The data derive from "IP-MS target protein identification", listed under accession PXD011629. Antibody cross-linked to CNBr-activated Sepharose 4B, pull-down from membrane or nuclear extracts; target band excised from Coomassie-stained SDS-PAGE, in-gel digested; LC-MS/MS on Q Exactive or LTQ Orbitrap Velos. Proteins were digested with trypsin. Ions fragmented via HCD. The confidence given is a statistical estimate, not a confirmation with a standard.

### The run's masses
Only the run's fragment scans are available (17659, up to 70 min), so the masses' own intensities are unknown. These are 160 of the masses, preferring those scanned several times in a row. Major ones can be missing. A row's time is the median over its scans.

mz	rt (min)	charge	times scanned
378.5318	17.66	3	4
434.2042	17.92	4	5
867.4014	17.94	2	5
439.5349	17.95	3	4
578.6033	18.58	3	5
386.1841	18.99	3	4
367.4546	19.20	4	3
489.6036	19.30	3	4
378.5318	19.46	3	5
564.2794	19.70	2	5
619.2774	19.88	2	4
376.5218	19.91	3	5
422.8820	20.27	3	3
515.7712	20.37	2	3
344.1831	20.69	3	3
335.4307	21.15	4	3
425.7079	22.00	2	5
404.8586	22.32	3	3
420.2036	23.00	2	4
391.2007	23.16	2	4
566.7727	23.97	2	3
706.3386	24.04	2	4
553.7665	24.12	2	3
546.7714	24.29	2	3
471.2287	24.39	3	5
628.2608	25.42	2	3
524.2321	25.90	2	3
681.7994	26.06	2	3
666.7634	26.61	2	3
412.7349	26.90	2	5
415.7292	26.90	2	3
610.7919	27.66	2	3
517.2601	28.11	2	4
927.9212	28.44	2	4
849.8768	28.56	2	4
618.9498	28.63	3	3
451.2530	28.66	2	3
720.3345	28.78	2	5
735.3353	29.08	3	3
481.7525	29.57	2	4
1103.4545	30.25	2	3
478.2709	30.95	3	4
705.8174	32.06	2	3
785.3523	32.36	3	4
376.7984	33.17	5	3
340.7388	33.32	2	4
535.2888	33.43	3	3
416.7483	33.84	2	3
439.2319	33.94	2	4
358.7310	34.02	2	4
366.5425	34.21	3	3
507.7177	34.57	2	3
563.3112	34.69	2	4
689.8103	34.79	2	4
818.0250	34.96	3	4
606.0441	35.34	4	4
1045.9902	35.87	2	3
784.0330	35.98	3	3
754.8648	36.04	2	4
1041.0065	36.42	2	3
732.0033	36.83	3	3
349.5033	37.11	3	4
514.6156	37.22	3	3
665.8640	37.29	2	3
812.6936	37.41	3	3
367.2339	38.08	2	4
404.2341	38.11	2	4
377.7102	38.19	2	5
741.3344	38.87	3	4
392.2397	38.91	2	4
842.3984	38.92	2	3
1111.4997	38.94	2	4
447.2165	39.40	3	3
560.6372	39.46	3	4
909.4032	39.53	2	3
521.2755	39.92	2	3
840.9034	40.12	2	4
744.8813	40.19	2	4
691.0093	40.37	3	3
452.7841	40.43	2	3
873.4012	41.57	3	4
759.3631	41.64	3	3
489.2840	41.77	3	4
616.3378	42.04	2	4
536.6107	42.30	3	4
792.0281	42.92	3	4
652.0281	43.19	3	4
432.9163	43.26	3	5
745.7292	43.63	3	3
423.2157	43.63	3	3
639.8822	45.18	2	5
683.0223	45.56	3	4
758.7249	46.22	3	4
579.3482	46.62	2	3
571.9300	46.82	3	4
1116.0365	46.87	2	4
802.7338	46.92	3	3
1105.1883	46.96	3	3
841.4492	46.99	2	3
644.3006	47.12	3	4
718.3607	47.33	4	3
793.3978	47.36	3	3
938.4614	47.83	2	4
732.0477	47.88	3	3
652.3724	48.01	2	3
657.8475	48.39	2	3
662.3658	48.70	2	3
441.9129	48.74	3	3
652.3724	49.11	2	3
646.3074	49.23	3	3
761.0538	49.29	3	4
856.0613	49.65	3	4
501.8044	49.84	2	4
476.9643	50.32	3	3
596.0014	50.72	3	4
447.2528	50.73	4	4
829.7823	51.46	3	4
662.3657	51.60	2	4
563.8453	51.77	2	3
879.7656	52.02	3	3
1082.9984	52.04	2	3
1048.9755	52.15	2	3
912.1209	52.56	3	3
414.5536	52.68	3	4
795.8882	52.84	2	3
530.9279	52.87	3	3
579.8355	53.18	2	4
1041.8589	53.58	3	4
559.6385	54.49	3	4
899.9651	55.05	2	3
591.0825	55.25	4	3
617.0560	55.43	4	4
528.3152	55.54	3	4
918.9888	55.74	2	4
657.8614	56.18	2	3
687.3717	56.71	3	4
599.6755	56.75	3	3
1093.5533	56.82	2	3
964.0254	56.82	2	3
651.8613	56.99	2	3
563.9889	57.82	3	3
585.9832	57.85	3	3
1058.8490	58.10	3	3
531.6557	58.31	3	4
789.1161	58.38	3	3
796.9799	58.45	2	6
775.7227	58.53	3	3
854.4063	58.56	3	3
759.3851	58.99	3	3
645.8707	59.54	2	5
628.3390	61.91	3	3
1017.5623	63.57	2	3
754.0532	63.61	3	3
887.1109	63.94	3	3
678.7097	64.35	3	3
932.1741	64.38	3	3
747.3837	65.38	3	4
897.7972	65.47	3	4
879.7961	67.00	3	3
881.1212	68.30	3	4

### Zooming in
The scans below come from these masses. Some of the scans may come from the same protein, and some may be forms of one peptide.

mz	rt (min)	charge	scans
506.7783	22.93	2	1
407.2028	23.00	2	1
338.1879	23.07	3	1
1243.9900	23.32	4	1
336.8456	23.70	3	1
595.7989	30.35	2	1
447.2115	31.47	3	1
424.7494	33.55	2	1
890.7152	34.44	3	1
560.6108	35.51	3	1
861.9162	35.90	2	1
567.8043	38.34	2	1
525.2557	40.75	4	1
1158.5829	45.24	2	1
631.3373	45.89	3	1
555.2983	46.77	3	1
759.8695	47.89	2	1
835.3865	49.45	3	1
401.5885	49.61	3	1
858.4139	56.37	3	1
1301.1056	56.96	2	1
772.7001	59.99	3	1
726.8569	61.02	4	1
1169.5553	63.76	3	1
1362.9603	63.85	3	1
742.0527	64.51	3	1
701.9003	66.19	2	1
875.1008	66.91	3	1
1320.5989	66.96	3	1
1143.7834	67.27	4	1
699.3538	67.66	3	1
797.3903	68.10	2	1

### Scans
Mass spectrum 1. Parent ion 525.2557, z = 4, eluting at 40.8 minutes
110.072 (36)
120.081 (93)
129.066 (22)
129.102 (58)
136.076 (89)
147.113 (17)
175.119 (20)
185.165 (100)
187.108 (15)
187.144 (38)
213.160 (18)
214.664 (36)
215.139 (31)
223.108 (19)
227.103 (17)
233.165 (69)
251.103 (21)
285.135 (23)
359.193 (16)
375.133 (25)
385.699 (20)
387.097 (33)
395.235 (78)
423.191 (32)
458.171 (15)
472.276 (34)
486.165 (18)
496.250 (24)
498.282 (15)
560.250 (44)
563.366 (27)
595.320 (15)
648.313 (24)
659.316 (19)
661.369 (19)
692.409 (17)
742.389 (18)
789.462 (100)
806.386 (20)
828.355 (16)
Assignment: VIEC(+57.02)DVVKDYAFVHM(+15.99)EK [0.90]
Fragment matches:
110.072 → imm H
120.081 → imm F
129.102 → y1-H2O
136.076 → imm Y
147.113 → y1
185.165 → a2
213.160 → b2
359.193 → y3-CH4SO
375.133 → internal C(+57.02)DV
423.191 → y3
496.250 → y4-CH4SO
560.250 → y4
595.320 → y5-CH4SO
659.316 → y5
742.389 → y6-CH4SO
806.386 → y6

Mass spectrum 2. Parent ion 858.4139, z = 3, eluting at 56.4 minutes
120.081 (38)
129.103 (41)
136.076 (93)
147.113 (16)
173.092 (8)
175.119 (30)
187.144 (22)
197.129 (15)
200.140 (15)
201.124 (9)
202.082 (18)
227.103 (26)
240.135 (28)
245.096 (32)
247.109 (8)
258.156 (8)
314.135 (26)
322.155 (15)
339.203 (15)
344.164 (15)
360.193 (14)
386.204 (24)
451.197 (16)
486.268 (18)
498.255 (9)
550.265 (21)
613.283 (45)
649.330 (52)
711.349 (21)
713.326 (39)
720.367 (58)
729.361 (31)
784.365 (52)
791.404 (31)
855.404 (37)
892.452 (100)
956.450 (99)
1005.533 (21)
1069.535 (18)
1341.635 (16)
Assignment: EKQPM(+15.99)VPESLADYITAAYVEM(+15.99)R [0.99]
Fragment matches:
136.076 → imm Y
173.092 → internal TA
175.119 → y1
197.129 → internal VP
201.124 → internal SL
227.103 → internal PE
240.135 → b2-H2O
245.096 → internal PM(+15.99)
247.109 → internal M(+15.99)V
258.156 → y2-CH4SO
314.135 → internal PES
322.155 → y2
344.164 → internal PM(+15.99)V
386.204 → b3
451.197 → y3
486.268 → y4-CH4SO
498.255 → internal PESLA
550.265 → y4
613.283 → internal PESLAD
649.330 → y5-CH4SO
711.349 → b6-H2O
713.326 → y5
720.367 → y6-CH4SO
729.361 → b6
784.365 → y6
791.404 → y7-CH4SO
855.404 → y7
892.452 → y8-CH4SO
956.450 → y8
1005.533 → y9-CH4SO
1069.535 → y9
1341.635 → b12

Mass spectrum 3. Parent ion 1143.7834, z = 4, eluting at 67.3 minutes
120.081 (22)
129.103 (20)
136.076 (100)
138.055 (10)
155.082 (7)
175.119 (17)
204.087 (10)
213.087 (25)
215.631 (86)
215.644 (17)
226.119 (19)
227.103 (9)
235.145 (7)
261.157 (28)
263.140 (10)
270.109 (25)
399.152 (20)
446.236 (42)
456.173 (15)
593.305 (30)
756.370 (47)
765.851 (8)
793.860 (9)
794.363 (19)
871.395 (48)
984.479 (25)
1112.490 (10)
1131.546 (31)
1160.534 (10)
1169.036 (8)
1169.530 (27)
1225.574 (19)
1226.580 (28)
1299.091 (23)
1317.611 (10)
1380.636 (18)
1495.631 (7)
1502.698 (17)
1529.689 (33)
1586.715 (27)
Assignment: VYYSPGPKDEDEDYIVDHTIIM(+15.99)YLIGPDGEFLDYFGQNK [0.90]
Fragment matches:
120.081 → imm F
129.103 → y1-H2O
136.076 → imm Y
155.082 → internal PG
213.087 → internal PD
235.145 → a2
261.157 → y2
263.140 → b2
270.109 → internal GPD
399.152 → internal PDGE
446.236 → y4
593.305 → y5
756.370 → y6
793.860 → y14^2+
871.395 → y7
984.479 → y8
1112.490 → b19^2+
1131.546 → y9
1169.036 → b20^2+
1225.574 → b21^2+
1299.091 → b22^2+
1317.611 → y11
1380.636 → b23^2+
1495.631 → b13
1529.689 → y13
1586.715 → y14

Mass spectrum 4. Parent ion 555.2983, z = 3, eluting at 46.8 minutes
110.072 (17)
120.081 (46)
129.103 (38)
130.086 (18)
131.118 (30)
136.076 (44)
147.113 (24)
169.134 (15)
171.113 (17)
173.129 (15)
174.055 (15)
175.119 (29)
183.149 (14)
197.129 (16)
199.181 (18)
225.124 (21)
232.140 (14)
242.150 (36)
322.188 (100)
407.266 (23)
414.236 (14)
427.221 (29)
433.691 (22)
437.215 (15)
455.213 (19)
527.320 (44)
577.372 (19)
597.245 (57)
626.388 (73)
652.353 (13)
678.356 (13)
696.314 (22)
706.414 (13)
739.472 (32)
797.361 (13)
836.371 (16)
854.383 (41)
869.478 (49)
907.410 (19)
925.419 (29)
Assignment: KADVIVLAGTVC(+57.02)DFR [0.99]
Fragment matches:
120.081 → imm F
175.119 → y1
242.150 → internal LAG
322.188 → y2
414.236 → b4
437.215 → y3
527.320 → b5
597.245 → y4
626.388 → b6
696.314 → y5
739.472 → b7
797.361 → y6
836.371 → y7-H2O
854.383 → y7
907.410 → y8-H2O
925.419 → y8

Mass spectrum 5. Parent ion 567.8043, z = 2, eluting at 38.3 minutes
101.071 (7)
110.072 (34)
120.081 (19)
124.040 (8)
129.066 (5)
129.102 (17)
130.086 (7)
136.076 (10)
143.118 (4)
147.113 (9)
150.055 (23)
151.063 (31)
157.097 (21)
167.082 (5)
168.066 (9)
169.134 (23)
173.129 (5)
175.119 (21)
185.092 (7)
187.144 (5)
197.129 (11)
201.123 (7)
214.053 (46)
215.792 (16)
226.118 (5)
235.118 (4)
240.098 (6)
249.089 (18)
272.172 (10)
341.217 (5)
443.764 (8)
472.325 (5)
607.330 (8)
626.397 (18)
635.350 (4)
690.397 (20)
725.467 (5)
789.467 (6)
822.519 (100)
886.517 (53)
Assignment: TM(+15.99)PVAM(+15.99)ALLR [0.99]
Fragment matches:
175.119 → y1
185.092 → b2-CH4SO
249.089 → b2
443.764 → y8^2+
472.325 → y4
626.397 → y6-CH4SO
690.397 → y6
725.467 → y7-CH4SO
789.467 → y7
822.519 → y8-CH4SO
886.517 → y8

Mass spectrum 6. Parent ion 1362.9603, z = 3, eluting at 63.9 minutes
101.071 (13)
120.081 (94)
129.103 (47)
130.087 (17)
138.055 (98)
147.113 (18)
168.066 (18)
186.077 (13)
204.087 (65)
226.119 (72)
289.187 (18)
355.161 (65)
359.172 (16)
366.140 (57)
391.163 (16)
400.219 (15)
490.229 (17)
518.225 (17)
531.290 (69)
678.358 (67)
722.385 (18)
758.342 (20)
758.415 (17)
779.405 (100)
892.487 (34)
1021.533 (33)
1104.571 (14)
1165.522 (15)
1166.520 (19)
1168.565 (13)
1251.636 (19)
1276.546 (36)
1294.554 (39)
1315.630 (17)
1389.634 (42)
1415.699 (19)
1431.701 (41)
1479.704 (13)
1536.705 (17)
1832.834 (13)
Assignment: KIFGEFSSSSFGDFQTVFDQPQEYFM(+15.99)ELTFNQAAK [0.90]
Fragment matches:
101.071 → imm Q
120.081 → imm F
129.103 → y1-H2O
130.087 → y1-NH3
147.113 → y1
226.119 → internal QP
289.187 → y3
355.161 → internal PQE
391.163 → internal DFQ
400.219 → y4-NH3
490.229 → internal VFDQ
518.225 → internal PQEY
531.290 → y5
678.358 → y6
722.385 → b6
779.405 → y7
892.487 → y8
1021.533 → y9
1104.571 → y10-CH4SO
1168.565 → y10
1251.636 → y11-CH4SO
1315.630 → y11
1389.634 → b13
1536.705 → b14
1832.834 → y15

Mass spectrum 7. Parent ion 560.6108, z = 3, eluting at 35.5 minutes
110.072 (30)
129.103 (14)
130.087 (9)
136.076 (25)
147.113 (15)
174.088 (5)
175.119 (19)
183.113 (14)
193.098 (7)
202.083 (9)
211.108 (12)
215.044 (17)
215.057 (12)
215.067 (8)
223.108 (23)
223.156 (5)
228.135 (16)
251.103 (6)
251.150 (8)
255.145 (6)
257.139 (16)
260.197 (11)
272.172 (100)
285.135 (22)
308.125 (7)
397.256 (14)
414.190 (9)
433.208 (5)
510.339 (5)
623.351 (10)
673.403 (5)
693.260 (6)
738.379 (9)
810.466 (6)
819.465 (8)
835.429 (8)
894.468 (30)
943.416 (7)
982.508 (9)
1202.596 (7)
Assignment: INSYGYGDHYIHIK [0.99]
Fragment matches:
110.072 → imm H
129.103 → y1-H2O
130.087 → y1-NH3
136.076 → imm Y
147.113 → y1
211.108 → b2-NH3
228.135 → b2
260.197 → y2
308.125 → internal SYG
397.256 → y3
510.339 → y4
673.403 → y5
810.466 → y6
982.508 → y8
1202.596 → y10

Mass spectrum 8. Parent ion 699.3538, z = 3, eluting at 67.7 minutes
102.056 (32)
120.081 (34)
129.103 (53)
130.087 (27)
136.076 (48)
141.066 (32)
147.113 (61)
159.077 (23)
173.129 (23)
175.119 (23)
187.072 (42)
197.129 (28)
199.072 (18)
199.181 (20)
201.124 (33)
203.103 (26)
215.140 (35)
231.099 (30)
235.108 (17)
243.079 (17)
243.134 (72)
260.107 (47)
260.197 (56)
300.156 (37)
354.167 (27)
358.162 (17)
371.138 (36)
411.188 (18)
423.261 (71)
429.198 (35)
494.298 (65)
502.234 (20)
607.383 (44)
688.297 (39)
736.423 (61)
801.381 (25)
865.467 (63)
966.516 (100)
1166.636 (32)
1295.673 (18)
Assignment: ADLEMQIESLTEELAYLK [0.99]
Fragment matches:
102.056 → imm E
129.103 → y1-H2O
130.087 → y1-NH3
136.076 → imm Y
147.113 → y1
159.077 → a2
173.129 → internal SL-CO
187.072 → b2
197.129 → internal LT-H2O
201.124 → internal SL
203.103 → internal TE-CO
215.140 → internal LT
231.099 → internal TE
235.108 → internal AY
243.134 → internal LE
260.107 → internal MQ
260.197 → y2
300.156 → b3
358.162 → internal DLE
411.188 → b4-H2O
423.261 → y3
429.198 → b4
494.298 → y4
502.234 → internal LEMQ
607.383 → y5
688.297 → b6
736.423 → y6
801.381 → b7
865.467 → y7
966.516 → y8
1166.636 → y10
1295.673 → y11

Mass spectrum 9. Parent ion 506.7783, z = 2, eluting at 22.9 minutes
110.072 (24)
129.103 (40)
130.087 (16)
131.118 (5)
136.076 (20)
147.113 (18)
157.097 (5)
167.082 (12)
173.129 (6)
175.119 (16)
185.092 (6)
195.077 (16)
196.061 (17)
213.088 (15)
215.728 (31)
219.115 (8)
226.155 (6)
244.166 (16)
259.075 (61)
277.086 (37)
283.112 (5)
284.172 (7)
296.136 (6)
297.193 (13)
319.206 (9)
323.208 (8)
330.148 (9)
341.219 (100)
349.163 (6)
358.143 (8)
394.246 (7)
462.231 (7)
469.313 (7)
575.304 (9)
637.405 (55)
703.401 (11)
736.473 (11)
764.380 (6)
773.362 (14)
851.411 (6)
Assignment: EM(+15.99)VPAKPPK [0.99]
Fragment matches:
129.103 → y1-H2O
130.087 → y1-NH3
147.113 → y1
213.088 → b2-CH4SO
226.155 → y2-H2O
244.166 → y2
259.075 → b2-H2O
277.086 → b2
297.193 → internal PAK
319.206 → y6^2+
323.208 → y3-H2O
341.219 → y3
358.143 → b3-H2O
394.246 → internal PAKP
469.313 → y4
637.405 → y6
736.473 → y7

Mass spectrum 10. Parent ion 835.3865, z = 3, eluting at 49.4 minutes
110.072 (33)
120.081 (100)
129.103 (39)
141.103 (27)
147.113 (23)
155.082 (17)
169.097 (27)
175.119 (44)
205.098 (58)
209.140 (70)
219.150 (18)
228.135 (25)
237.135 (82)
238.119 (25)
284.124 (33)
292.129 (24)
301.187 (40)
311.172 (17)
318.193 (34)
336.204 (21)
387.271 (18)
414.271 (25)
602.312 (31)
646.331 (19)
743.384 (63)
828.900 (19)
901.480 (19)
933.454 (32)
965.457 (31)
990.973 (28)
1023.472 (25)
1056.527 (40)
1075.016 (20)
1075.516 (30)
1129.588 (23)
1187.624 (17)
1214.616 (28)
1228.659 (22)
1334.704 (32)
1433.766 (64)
Assignment: FGSPADSWWRPEPTM(+15.99)PPTSWR [0.90]
Fragment matches:
120.081 → imm F
175.119 → y1
205.098 → b2
284.124 → internal PAD
292.129 → b3
646.331 → y5
743.384 → y6
828.900 → y13^2+
933.454 → y15-CH4SO^2+
965.457 → y15^2+

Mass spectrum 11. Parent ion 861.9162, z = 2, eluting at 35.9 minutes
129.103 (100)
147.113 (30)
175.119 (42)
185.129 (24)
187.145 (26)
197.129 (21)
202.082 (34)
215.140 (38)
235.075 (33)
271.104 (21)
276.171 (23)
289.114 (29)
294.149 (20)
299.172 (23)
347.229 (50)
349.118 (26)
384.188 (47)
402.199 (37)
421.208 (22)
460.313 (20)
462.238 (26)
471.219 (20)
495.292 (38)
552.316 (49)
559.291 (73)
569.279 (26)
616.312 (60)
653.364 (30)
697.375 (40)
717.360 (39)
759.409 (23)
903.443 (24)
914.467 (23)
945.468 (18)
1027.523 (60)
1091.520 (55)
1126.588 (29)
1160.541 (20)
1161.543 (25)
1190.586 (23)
Assignment: IANSM(+15.99)VSTWTGPPAM(+15.99)K [0.99]
Fragment matches:
129.103 → y1-H2O
147.113 → y1
185.129 → b2
294.149 → y2
299.172 → b3
349.118 → internal NSM(+15.99)
462.238 → y4
495.292 → y5-CH4SO
552.316 → y6-CH4SO
559.291 → y5
616.312 → y6
653.364 → y7-CH4SO
717.360 → y7
903.443 → y8
1027.523 → y10-CH4SO
1091.520 → y10
1126.588 → y11-CH4SO
1190.586 → y11

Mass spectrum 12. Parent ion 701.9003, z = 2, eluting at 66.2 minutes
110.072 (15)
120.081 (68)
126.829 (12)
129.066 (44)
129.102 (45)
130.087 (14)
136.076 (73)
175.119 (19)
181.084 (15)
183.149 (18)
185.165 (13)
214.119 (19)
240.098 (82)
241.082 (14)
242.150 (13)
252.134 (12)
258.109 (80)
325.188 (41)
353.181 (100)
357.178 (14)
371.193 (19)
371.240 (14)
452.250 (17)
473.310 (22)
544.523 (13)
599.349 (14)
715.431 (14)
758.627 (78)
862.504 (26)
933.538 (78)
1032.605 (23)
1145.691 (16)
Assignment: EQLVAFLENVLK [0.99]
Fragment matches:
120.081 → imm F
129.102 → y1-H2O
130.087 → y1-NH3
214.119 → internal NV
240.098 → b2-H2O
241.082 → b2-NH3
242.150 → internal QL
258.109 → b2
353.181 → b3-H2O
357.178 → internal LEN
371.193 → b3
452.250 → b4-H2O
473.310 → y4
715.431 → y6
862.504 → y7
933.538 → y8
1032.605 → y9
1145.691 → y10

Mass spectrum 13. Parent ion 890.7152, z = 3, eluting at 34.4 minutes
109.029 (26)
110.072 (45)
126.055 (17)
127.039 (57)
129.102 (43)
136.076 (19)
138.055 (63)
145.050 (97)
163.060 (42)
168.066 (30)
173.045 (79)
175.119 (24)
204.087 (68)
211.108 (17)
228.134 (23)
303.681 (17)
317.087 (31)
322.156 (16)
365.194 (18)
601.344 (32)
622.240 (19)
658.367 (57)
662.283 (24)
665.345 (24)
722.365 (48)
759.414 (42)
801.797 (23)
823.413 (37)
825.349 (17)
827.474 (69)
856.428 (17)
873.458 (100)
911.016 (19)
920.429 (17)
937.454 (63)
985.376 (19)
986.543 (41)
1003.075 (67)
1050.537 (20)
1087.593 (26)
Assignment: VQHC(+57.02)HYC(+57.02)GGSGM(+15.99)ETINTGPFVM(+15.99)R [0.99]
Fragment matches:
110.072 → imm H
136.076 → imm Y
175.119 → y1
211.108 → b2-NH3
228.134 → b2
322.156 → y2
365.194 → b3
601.344 → y5-CH4SO
622.240 → b11^2+
658.367 → y6-CH4SO
662.283 → b5
665.345 → y5
722.365 → y6
759.414 → y7-CH4SO
801.797 → b14-H2O^2+
823.413 → y7
825.349 → b6
873.458 → y8-CH4SO
920.429 → y8-NH3
937.454 → y8
985.376 → b7
986.543 → y9-CH4SO
1050.537 → y9
1087.593 → y10-CH4SO

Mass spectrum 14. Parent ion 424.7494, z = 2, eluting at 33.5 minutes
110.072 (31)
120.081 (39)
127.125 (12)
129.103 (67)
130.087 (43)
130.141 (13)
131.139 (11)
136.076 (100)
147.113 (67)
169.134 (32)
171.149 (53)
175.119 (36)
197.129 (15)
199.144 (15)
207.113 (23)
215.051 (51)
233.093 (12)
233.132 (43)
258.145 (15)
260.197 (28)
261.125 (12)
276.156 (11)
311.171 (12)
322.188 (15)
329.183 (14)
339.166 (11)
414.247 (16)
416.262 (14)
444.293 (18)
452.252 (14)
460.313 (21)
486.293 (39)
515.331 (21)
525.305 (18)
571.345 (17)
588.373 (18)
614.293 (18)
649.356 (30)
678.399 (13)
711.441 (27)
Assignment: M(+15.99)LQSIIK [0.98]
Fragment matches:
129.103 → y1-H2O
130.087 → y1-NH3
147.113 → y1
197.129 → b2-CH4SO
233.132 → a2
260.197 → y2
261.125 → b2
311.171 → internal LQS-H2O
329.183 → internal LQS
460.313 → y4
525.305 → b5-CH4SO
571.345 → y5-NH3
588.373 → y5

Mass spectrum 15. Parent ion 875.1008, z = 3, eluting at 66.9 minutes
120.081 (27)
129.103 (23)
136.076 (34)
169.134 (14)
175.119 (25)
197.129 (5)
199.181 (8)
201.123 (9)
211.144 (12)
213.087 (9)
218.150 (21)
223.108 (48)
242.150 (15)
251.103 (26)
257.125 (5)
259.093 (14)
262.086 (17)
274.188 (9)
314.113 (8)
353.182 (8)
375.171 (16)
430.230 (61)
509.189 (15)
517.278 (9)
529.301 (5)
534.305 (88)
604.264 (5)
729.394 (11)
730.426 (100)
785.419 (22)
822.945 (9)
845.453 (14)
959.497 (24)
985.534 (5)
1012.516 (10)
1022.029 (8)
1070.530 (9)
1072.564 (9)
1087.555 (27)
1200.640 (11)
Assignment: SYEELQWLLNM(+15.99)IQNDPVPYVR [0.99]
Fragment matches:
136.076 → imm Y
169.134 → internal PV-CO
175.119 → y1
197.129 → internal PV
213.087 → internal DP
223.108 → a2
242.150 → internal LQ
251.103 → b2
259.093 → internal EE
262.086 → internal NM(+15.99)
274.188 → y2
375.171 → internal LNM(+15.99)
509.189 → b4
517.278 → y4-NH3
534.305 → y4
604.264 → b5-H2O
730.426 → y6
845.453 → y7
959.497 → y8
1070.530 → y9-NH3
1087.555 → y9
1200.640 → y10

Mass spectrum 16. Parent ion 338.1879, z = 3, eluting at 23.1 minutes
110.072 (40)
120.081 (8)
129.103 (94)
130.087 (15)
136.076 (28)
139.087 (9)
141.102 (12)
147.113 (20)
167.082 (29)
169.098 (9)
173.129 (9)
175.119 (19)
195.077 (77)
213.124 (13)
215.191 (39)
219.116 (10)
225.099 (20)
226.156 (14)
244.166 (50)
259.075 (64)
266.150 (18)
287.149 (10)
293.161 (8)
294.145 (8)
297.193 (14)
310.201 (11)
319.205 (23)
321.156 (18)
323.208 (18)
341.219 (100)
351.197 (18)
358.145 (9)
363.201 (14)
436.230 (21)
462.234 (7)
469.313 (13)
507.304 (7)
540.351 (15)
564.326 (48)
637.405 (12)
The same neutral mass as scan 9, in a different charge state and at about the same time. Shared peaks include scan 9's y1, y2, y3, y4, y6 and y6^2+.
Assignment: EM(+15.99)VPAKPPK [0.99]
Fragment matches:
129.103 → y1-H2O
130.087 → y1-NH3
147.113 → y1
226.156 → y2-H2O
244.166 → y2
259.075 → b2-H2O
297.193 → internal PAK
319.205 → y6^2+
323.208 → y3-H2O
341.219 → y3
358.145 → b3-H2O
469.313 → y4
540.351 → y5
637.405 → y6

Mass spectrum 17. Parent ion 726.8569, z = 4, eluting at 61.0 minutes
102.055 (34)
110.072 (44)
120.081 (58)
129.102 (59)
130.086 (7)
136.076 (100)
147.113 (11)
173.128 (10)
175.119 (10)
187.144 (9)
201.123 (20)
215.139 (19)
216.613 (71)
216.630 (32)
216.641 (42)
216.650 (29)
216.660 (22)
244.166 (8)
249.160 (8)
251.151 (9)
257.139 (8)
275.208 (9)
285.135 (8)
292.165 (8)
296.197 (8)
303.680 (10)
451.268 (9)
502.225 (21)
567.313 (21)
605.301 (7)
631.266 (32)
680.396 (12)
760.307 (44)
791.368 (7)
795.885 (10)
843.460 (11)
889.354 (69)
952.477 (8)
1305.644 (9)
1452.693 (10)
Assignment: DRTEEEEISLIHFFGEEYLEYKK [0.99]
Fragment matches:
102.055 → imm E
110.072 → imm H
120.081 → imm F
129.102 → y1-H2O
130.086 → y1-NH3
136.076 → imm Y
147.113 → y1
173.128 → internal IS-CO
201.123 → internal IS
251.151 → internal IH
257.139 → internal HF-CO
275.208 → y2
285.135 → internal HF
292.165 → internal YK
451.268 → internal SLIH
502.225 → b4
567.313 → y4
631.266 → b5
680.396 → y5
760.307 → b6
843.460 → y6
889.354 → b7
1305.644 → y10
1452.693 → b12

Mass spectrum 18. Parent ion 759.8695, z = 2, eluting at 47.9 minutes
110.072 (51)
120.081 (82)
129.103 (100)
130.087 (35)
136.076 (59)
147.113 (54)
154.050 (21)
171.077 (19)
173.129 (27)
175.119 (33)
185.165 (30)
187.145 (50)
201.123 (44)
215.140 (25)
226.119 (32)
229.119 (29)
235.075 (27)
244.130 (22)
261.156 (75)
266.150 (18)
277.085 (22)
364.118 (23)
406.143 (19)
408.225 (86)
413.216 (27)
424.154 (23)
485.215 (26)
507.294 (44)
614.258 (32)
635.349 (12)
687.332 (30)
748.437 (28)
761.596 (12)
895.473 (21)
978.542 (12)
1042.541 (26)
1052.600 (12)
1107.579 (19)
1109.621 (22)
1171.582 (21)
Assignment: ISM(+15.99)EFM(+15.99)LQVFNK [0.99]
Fragment matches:
120.081 → imm F
129.103 → y1-H2O
130.087 → y1-NH3
147.113 → y1
173.129 → a2
201.123 → b2
235.075 → internal SM(+15.99)
244.130 → y2-NH3
261.156 → y2
277.085 → internal M(+15.99)E
364.118 → internal SM(+15.99)E
406.143 → internal M(+15.99)EF-H2O
408.225 → y3
424.154 → internal M(+15.99)EF
507.294 → y4
635.349 → y5
748.437 → y6
895.473 → y7
978.542 → y8-CH4SO
1042.541 → y8
1107.579 → y9-CH4SO
1171.582 → y9

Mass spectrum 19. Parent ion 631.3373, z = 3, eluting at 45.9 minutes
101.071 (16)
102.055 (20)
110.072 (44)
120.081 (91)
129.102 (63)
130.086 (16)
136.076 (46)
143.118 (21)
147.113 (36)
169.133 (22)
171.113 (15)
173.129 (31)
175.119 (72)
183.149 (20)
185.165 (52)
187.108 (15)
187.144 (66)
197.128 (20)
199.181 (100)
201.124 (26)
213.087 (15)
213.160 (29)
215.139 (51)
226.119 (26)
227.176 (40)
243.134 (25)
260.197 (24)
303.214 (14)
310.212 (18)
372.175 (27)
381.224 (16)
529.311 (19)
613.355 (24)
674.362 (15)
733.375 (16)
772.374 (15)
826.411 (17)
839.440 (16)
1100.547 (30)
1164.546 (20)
Assignment: ILTISTVGGSHYLLM(+15.99)DR [0.90]
Fragment matches:
110.072 → imm H
136.076 → imm Y
175.119 → y1
199.181 → a2
227.176 → b2
310.212 → b3-H2O
826.411 → y6
1100.547 → y10-CH4SO
1164.546 → y10

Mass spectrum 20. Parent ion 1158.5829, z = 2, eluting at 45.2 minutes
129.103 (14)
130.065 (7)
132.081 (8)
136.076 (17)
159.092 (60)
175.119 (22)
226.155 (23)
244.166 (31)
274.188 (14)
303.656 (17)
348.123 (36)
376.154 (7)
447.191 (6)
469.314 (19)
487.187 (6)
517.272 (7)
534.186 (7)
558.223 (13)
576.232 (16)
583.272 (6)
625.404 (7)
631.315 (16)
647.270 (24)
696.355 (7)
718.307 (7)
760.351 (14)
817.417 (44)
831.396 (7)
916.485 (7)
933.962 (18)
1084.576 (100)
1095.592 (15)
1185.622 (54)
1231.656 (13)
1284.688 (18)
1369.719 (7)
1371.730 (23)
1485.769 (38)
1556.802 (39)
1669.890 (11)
Assignment: AEM(+15.99)IDALANSVTPAVSVNNEVR [0.99]
Fragment matches:
175.119 → y1
274.188 → y2
348.123 → b3
376.154 → internal M(+15.99)ID
447.191 → internal M(+15.99)IDA
517.272 → y4
558.223 → b5-H2O
576.232 → b5
583.272 → b6-CH4SO
631.315 → y5
647.270 → b6
696.355 → b7-CH4SO
760.351 → b7
817.417 → y7
831.396 → b8
916.485 → y8
1084.576 → y10
1185.622 → y11
1284.688 → y12
1371.730 → y13
1485.769 → y14
1556.802 → y15
1669.890 → y16

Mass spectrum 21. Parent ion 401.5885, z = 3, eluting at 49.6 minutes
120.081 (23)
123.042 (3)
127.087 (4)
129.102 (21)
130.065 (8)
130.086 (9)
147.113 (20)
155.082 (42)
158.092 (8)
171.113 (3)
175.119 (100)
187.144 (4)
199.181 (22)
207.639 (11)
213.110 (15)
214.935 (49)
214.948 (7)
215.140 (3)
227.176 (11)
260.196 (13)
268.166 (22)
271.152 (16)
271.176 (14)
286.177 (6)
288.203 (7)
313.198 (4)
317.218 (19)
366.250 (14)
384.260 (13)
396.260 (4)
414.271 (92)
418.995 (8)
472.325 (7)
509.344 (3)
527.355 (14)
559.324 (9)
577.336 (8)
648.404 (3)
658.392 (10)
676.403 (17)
Assignment: unidentified

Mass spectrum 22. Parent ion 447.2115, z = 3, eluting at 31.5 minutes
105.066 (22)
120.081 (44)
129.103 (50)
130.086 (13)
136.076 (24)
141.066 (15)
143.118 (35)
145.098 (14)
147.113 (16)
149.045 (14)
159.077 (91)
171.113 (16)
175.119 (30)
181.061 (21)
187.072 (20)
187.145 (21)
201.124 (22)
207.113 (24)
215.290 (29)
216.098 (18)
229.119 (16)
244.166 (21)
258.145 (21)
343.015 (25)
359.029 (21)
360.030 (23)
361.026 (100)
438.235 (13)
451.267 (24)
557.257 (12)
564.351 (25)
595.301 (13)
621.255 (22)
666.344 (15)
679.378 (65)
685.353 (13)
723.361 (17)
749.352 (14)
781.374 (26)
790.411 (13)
Assignment: DAGLSFKDDM(+15.99)PK [0.90]
Fragment matches:
120.081 → imm F
129.103 → y1-H2O
130.086 → y1-NH3
147.113 → y1
159.077 → a2
187.072 → b2
216.098 → a3
244.166 → y2
258.145 → internal GLS
557.257 → y5-CH4SO
621.255 → y5
685.353 → y6-CH4SO
749.352 → y6

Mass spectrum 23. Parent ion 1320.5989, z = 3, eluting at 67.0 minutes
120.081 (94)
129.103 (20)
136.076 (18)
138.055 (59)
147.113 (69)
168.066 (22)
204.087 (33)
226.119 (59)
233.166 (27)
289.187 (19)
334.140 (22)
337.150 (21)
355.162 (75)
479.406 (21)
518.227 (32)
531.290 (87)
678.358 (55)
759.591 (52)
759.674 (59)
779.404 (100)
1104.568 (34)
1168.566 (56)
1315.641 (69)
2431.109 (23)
Assignment: IFGEFSSSSFGDFQTVFDQPQEYFM(+15.99)ELTFNQAAK picked at isotope +1 [0.60] / another sequence or form [0.40]
Fragment matches:
120.081 → imm F
129.103 → y1-H2O
136.076 → imm Y
147.113 → y1
226.119 → internal QP
233.166 → a2
289.187 → y3
334.140 → internal FGE
337.150 → internal PQE-H2O
355.162 → internal PQE
518.227 → internal PQEY
531.290 → y5
678.358 → y6
779.404 → y7
1104.568 → y10-CH4SO
1168.566 → y10
1315.641 → y11

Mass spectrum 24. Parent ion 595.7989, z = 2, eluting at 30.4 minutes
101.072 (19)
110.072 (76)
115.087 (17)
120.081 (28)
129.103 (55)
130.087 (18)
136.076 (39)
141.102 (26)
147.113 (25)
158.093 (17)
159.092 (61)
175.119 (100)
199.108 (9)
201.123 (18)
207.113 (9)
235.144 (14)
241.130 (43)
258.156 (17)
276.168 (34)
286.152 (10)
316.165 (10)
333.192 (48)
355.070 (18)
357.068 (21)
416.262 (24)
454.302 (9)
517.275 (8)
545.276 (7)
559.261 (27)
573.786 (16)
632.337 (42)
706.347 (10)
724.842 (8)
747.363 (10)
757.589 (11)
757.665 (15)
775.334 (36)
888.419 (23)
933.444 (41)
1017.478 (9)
Assignment: TRWDSELQR [0.99]
Fragment matches:
101.072 → imm Q
158.093 → y1-NH3
159.092 → imm W
175.119 → y1
241.130 → b2-NH3
258.156 → b2
286.152 → y2-NH3
416.262 → y3
545.276 → y8^2+
559.261 → b4
632.337 → y5
747.363 → y6
775.334 → b6
888.419 → b7
933.444 → y7

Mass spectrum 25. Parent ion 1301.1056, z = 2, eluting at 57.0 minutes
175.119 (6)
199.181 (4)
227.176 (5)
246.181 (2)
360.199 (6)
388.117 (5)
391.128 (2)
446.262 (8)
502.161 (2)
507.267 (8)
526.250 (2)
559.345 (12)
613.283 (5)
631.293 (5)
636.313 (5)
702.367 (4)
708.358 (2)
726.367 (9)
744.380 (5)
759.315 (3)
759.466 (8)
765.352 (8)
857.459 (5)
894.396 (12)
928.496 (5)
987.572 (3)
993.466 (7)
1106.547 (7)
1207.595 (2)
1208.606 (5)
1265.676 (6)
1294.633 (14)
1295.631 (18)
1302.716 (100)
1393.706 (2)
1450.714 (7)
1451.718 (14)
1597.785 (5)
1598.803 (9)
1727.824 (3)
Assignment: LLEEM(+15.99)DQEFGVSTLVEEEFGQR [0.99]
Fragment matches:
175.119 → y1
199.181 → a2
227.176 → b2
360.199 → y3
391.128 → internal M(+15.99)DQ
507.267 → y4
636.313 → y5
765.352 → y6
894.396 → y7
993.466 → y8
1106.547 → y9
1207.595 → y10
1294.633 → y11
1295.631 → y11 M+1
1393.706 → y12
1450.714 → y13
1597.785 → y14

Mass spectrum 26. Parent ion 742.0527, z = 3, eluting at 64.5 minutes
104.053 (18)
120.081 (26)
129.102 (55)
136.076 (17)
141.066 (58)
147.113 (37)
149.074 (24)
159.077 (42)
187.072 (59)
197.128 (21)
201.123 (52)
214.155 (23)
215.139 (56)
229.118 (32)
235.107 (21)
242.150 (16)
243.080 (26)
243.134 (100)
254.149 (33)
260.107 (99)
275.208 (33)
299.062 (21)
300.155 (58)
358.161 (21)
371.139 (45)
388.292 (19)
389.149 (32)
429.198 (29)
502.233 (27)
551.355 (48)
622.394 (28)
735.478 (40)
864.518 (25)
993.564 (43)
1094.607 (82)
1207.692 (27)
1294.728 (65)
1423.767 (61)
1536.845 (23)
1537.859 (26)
Compared with scan 8, this peptide measures about 128.10 Da heavier. Shared peaks include scan 8's b2, b3, b4 and y1. Moved by the same mass: that scan's y2 to 388.292 (y3 here), y3 to 551.355 (y4 here), y4 to 622.394 (y5 here), y5 to 735.478 (y6 here), y6 to 864.518 (y7 here).
Assignment: ADLEMQIESLTEELAYLKK [0.99]
Fragment matches:
104.053 → imm M
129.102 → y1-H2O
136.076 → imm Y
147.113 → y1
159.077 → a2
187.072 → b2
197.128 → internal LT-H2O
201.123 → internal SL
214.155 → internal QI-CO
215.139 → internal LT
229.118 → internal DL
235.107 → internal AY
242.150 → internal QI
243.134 → internal LE
260.107 → internal MQ
275.208 → y2
300.155 → b3
358.161 → internal DLE
371.139 → internal EMQ-H2O
388.292 → y3
389.149 → internal EMQ
429.198 → b4
502.233 → internal LEMQ
551.355 → y4
622.394 → y5
735.478 → y6
864.518 → y7
993.564 → y8
1094.607 → y9
1207.692 → y10
1294.728 → y11
1423.767 → y12
1536.845 → y13
1537.859 → y13 M+1

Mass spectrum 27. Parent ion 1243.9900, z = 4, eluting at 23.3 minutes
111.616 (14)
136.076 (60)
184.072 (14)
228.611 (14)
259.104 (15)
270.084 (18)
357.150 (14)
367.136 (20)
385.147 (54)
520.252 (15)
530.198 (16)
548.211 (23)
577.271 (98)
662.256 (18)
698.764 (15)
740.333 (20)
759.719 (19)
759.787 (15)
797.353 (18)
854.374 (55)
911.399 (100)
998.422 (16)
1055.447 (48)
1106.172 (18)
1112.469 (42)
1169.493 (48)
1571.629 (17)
Assignment: unassigned

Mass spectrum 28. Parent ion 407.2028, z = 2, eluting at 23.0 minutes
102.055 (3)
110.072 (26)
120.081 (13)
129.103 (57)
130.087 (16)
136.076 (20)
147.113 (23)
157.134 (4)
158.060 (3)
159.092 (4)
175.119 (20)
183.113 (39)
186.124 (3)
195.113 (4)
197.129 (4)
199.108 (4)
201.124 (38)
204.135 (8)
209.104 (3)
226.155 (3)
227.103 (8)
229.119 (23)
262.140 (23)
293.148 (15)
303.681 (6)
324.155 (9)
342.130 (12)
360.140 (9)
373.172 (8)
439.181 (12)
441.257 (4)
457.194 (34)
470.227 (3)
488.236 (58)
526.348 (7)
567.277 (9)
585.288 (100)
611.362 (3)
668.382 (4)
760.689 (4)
Assignment: LDPPEDK [0.98]
Fragment matches:
102.055 → imm E
129.103 → y1-H2O
130.087 → y1-NH3
147.113 → y1
195.113 → internal PP
199.108 → internal PE-CO
201.124 → a2
227.103 → internal PE
229.119 → b2
262.140 → y2
293.148 → y5^2+
324.155 → internal PPE
342.130 → internal PED
373.172 → y3-H2O
439.181 → internal DPPE
470.227 → y4-H2O
488.236 → y4
567.277 → y5-H2O
585.288 → y5

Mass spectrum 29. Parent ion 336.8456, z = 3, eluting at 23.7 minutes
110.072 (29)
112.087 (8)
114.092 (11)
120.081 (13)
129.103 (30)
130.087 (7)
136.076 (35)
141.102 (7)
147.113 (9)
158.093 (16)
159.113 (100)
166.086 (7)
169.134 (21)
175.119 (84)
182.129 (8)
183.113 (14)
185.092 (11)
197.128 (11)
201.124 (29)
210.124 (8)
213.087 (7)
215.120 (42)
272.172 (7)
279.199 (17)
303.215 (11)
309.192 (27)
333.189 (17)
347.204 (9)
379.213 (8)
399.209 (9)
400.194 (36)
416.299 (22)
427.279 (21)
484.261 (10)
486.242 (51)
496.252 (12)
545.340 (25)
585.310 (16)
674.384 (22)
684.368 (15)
Assignment: RQDLYSAR [0.99]
Fragment matches:
112.087 → imm R-NH3
136.076 → imm Y
158.093 → y1-NH3
175.119 → y1
333.189 → y3
400.194 → b3
496.252 → y4

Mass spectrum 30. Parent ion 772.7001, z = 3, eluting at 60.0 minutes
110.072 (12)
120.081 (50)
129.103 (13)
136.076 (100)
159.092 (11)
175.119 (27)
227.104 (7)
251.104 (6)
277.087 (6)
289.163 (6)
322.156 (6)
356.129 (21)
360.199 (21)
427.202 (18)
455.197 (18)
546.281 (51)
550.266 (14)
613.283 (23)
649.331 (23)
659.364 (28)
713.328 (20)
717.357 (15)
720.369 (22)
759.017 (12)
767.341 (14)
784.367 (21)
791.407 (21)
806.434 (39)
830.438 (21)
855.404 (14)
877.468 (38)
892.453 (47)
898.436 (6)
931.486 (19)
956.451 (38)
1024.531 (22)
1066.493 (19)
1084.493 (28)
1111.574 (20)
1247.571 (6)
Compared with scan 2, this peptide measures about 257.14 Da lighter. The peaks in common include scan 2's y1, y2, y4, y5, y6, y7 and y8. Shifted by that mass: that scan's b12 to 1084.493 (b10 here).
Assignment: QPM(+15.99)VPESLADYITAAYVEM(+15.99)R [0.99]
Fragment matches:
136.076 → imm Y
175.119 → y1
322.156 → y2
356.129 → b3-NH3
455.197 → b4-NH3
550.266 → y4
613.283 → internal PESLAD
649.331 → y5-CH4SO
713.328 → y5
720.369 → y6-CH4SO
767.341 → b7-H2O
784.367 → y6
791.407 → y7-CH4SO
855.404 → y7
892.453 → y8-CH4SO
898.436 → b8
956.451 → y8
1066.493 → b10-H2O
1084.493 → b10
1247.571 → b11
Probable second peptide in the scan: DRLSASSLTM(+15.99)ESFAFLWAGGR, charge 3, m/z 773.38; its peaks: y3 289.163, y4 360.199, y5 546.281, y6 659.364, b7 717.357, y7 806.434, b8 830.438, y8 877.468, b9 931.486, y9 1024.531, y10 1111.574

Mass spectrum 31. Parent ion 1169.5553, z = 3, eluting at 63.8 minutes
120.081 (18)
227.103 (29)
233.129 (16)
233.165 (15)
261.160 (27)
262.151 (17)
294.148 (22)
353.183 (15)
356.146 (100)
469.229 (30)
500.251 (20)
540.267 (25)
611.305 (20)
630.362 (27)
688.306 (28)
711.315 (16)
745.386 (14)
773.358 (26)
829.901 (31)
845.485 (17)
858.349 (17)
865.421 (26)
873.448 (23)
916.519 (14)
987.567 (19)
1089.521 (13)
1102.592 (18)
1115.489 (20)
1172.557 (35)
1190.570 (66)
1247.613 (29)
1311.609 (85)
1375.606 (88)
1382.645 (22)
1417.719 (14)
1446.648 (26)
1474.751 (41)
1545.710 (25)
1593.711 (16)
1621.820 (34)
Assignment: IFVGNVDGADTTPEELAALFAPYGTVM(+15.99)SC(+57.02)AVM(+15.99)K [0.90]
Fragment matches:
120.081 → imm F
227.103 → internal PE
233.165 → a2
261.160 → b2
294.148 → y2
356.146 → internal PEE
469.229 → internal PEEL
540.267 → internal PEELA
611.305 → internal PEELAA
630.362 → b6
688.306 → y12^2+
711.315 → y6
745.386 → b7
858.349 → y7
873.448 → b9
1089.521 → b11
1115.489 → y10
1172.557 → b12-H2O
1190.570 → b12
1311.609 → y12-CH4SO
1375.606 → y12
1382.645 → y13-CH4SO
1446.648 → y13
1545.710 → b15
1593.711 → y14
Probable second peptide in the scan: EVAAFAQFGSDLDAATQQLLSR, charge 2, m/z 1169.59; its peaks: y2 262.151, y7 845.485, y8 916.519, y10 1102.592, y14 1474.751, y15 1621.820

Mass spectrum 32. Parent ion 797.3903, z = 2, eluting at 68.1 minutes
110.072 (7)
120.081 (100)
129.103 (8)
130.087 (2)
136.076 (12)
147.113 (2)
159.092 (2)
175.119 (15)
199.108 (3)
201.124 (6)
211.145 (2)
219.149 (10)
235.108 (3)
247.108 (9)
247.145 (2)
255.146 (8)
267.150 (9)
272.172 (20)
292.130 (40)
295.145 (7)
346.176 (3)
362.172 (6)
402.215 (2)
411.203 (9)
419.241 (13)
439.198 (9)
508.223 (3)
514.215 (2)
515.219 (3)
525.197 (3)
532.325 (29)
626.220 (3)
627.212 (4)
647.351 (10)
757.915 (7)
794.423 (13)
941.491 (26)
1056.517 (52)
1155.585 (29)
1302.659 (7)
Assignment: SGFFVDFFDIFPR [0.99]
Fragment matches:
120.081 → imm F
175.119 → y1
219.149 → internal FV-CO
247.145 → internal FV
255.146 → y2-NH3
267.150 → internal FF-CO
272.172 → y2
292.130 → b3
295.145 → internal FF
362.172 → internal FVD
402.215 → y3-NH3
411.203 → a4
419.241 → y3
439.198 → b4
525.197 → internal DFFD
532.325 → y4
647.351 → y5
794.423 → y6
941.491 → y7
1056.517 → y8
1155.585 → y9
1302.659 → y10

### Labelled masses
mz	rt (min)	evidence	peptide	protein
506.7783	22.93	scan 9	EM(+15.99)VPAKPPK	ILVBL
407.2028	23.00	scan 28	LDPPEDK	RBM22
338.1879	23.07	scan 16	EM(+15.99)VPAKPPK	ILVBL
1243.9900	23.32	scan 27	unassigned	-
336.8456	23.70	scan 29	RQDLYSAR	SART1
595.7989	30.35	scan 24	TRWDSELQR	PIGT
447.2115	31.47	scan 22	DAGLSFKDDM(+15.99)PK	RBM22
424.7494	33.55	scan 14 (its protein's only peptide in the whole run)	M(+15.99)LQSIIK	ATP5MJ (or a close relative) (rests on one peptide)
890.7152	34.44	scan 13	VQHC(+57.02)HYC(+57.02)GGSGM(+15.99)ETINTGPFVM(+15.99)R	DNAJA3
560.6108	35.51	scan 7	INSYGYGDHYIHIK	DNAJA3
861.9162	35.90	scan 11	IANSM(+15.99)VSTWTGPPAM(+15.99)K	TAF2
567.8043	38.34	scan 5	TM(+15.99)PVAM(+15.99)ALLR	TAF2
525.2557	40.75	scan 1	VIEC(+57.02)DVVKDYAFVHM(+15.99)EK	RBM14
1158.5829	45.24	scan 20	AEM(+15.99)IDALANSVTPAVSVNNEVR	TAF2
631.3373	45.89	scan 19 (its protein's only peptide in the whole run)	ILTISTVGGSHYLLM(+15.99)DR	UGT3A2 (rests on one peptide)
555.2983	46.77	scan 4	KADVIVLAGTVC(+57.02)DFR	ILVBL
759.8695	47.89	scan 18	ISM(+15.99)EFM(+15.99)LQVFNK	TAF2
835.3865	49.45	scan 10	FGSPADSWWRPEPTM(+15.99)PPTSWR	DHX30
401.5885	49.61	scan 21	unassigned	-
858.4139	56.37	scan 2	EKQPM(+15.99)VPESLADYITAAYVEM(+15.99)R	MCM7
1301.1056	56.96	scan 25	LLEEM(+15.99)DQEFGVSTLVEEEFGQR	SART1
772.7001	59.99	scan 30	QPM(+15.99)VPESLADYITAAYVEM(+15.99)R	MCM7
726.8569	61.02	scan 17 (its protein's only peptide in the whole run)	DRTEEEEISLIHFFGEEYLEYKK	ICMT (rests on one peptide)
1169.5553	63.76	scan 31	IFVGNVDGADTTPEELAALFAPYGTVM(+15.99)SC(+57.02)AVM(+15.99)K	RBM14
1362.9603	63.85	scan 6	KIFGEFSSSSFGDFQTVFDQPQEYFM(+15.99)ELTFNQAAK	DNAJA3
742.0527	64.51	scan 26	ADLEMQIESLTEELAYLKK	KRT10 of Homo sapiens (or a close relative), a contaminant
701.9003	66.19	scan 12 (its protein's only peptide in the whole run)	EQLVAFLENVLK	POLG2 (rests on one peptide)
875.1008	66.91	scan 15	SYEELQWLLNM(+15.99)IQNDPVPYVR	TAF2
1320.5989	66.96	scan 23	IFGEFSSSSFGDFQTVFDQPQEYFM(+15.99)ELTFNQAAK picked at isotope +1 (uncertain)	DNAJA3, if the peptide is right
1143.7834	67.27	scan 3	VYYSPGPKDEDEDYIVDHTIIM(+15.99)YLIGPDGEFLDYFGQNK	SCO1
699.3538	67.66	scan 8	ADLEMQIESLTEELAYLK	KRT10 of Homo sapiens (or a close relative), a contaminant
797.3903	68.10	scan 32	SGFFVDFFDIFPR	VWA8

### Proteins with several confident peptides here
- Scans 1 and 31: 2 peptides of RNA-binding protein 14 (RBM14, Q96PK6, Homo sapiens). These scans cover residues 3-35 and 105-121 of its 669 residues.
- Scans 2 and 30: 2 peptides of DNA replication licensing factor MCM7 (MCM7, P33993, Homo sapiens). These scans cover residues 568-589 of its 719 residues.
- Scans 4, 9 and 16: 2 peptides of 2-hydroxyacyl-CoA lyase 2 (ILVBL, A1L0T0, Homo sapiens). These scans cover residues 222-230 and 343-357 of its 632 residues.
- Scans 5, 11, 15, 18 and 20: 5 peptides of Transcription initiation factor TFIID subunit 2 (TAF2, Q6P1X5, Homo sapiens). These scans cover residues 464-475, 705-720, 752-761, 796-817 and 903-923 of its 1199 residues.
- Scans 6, 7 and 13: 3 peptides of DnaJ homolog subfamily A member 3, mitochondrial (DNAJA3, Q96EY1, Homo sapiens). These scans cover residues 188-222, 250-272 and 396-409 of its 480 residues. Scan 23 may belong here too.
- Scans 8 and 26: 2 peptides of Keratin, type I cytoskeletal 10 (KRT10, P13645, Homo sapiens), a common contaminant. These scans cover residues 267-285 of its 584 residues.
- Scans 22 and 28: 2 peptides of Pre-mRNA-splicing factor RBM22 (RBM22, Q9NW64, Homo sapiens). These scans cover residues 98-109 and 223-229 of its 420 residues.
- Scans 25 and 29: 2 peptides of U4/U6.U5 tri-snRNP-associated protein 1 (SART1, O43290, Homo sapiens). These scans cover residues 223-252 of its 800 residues.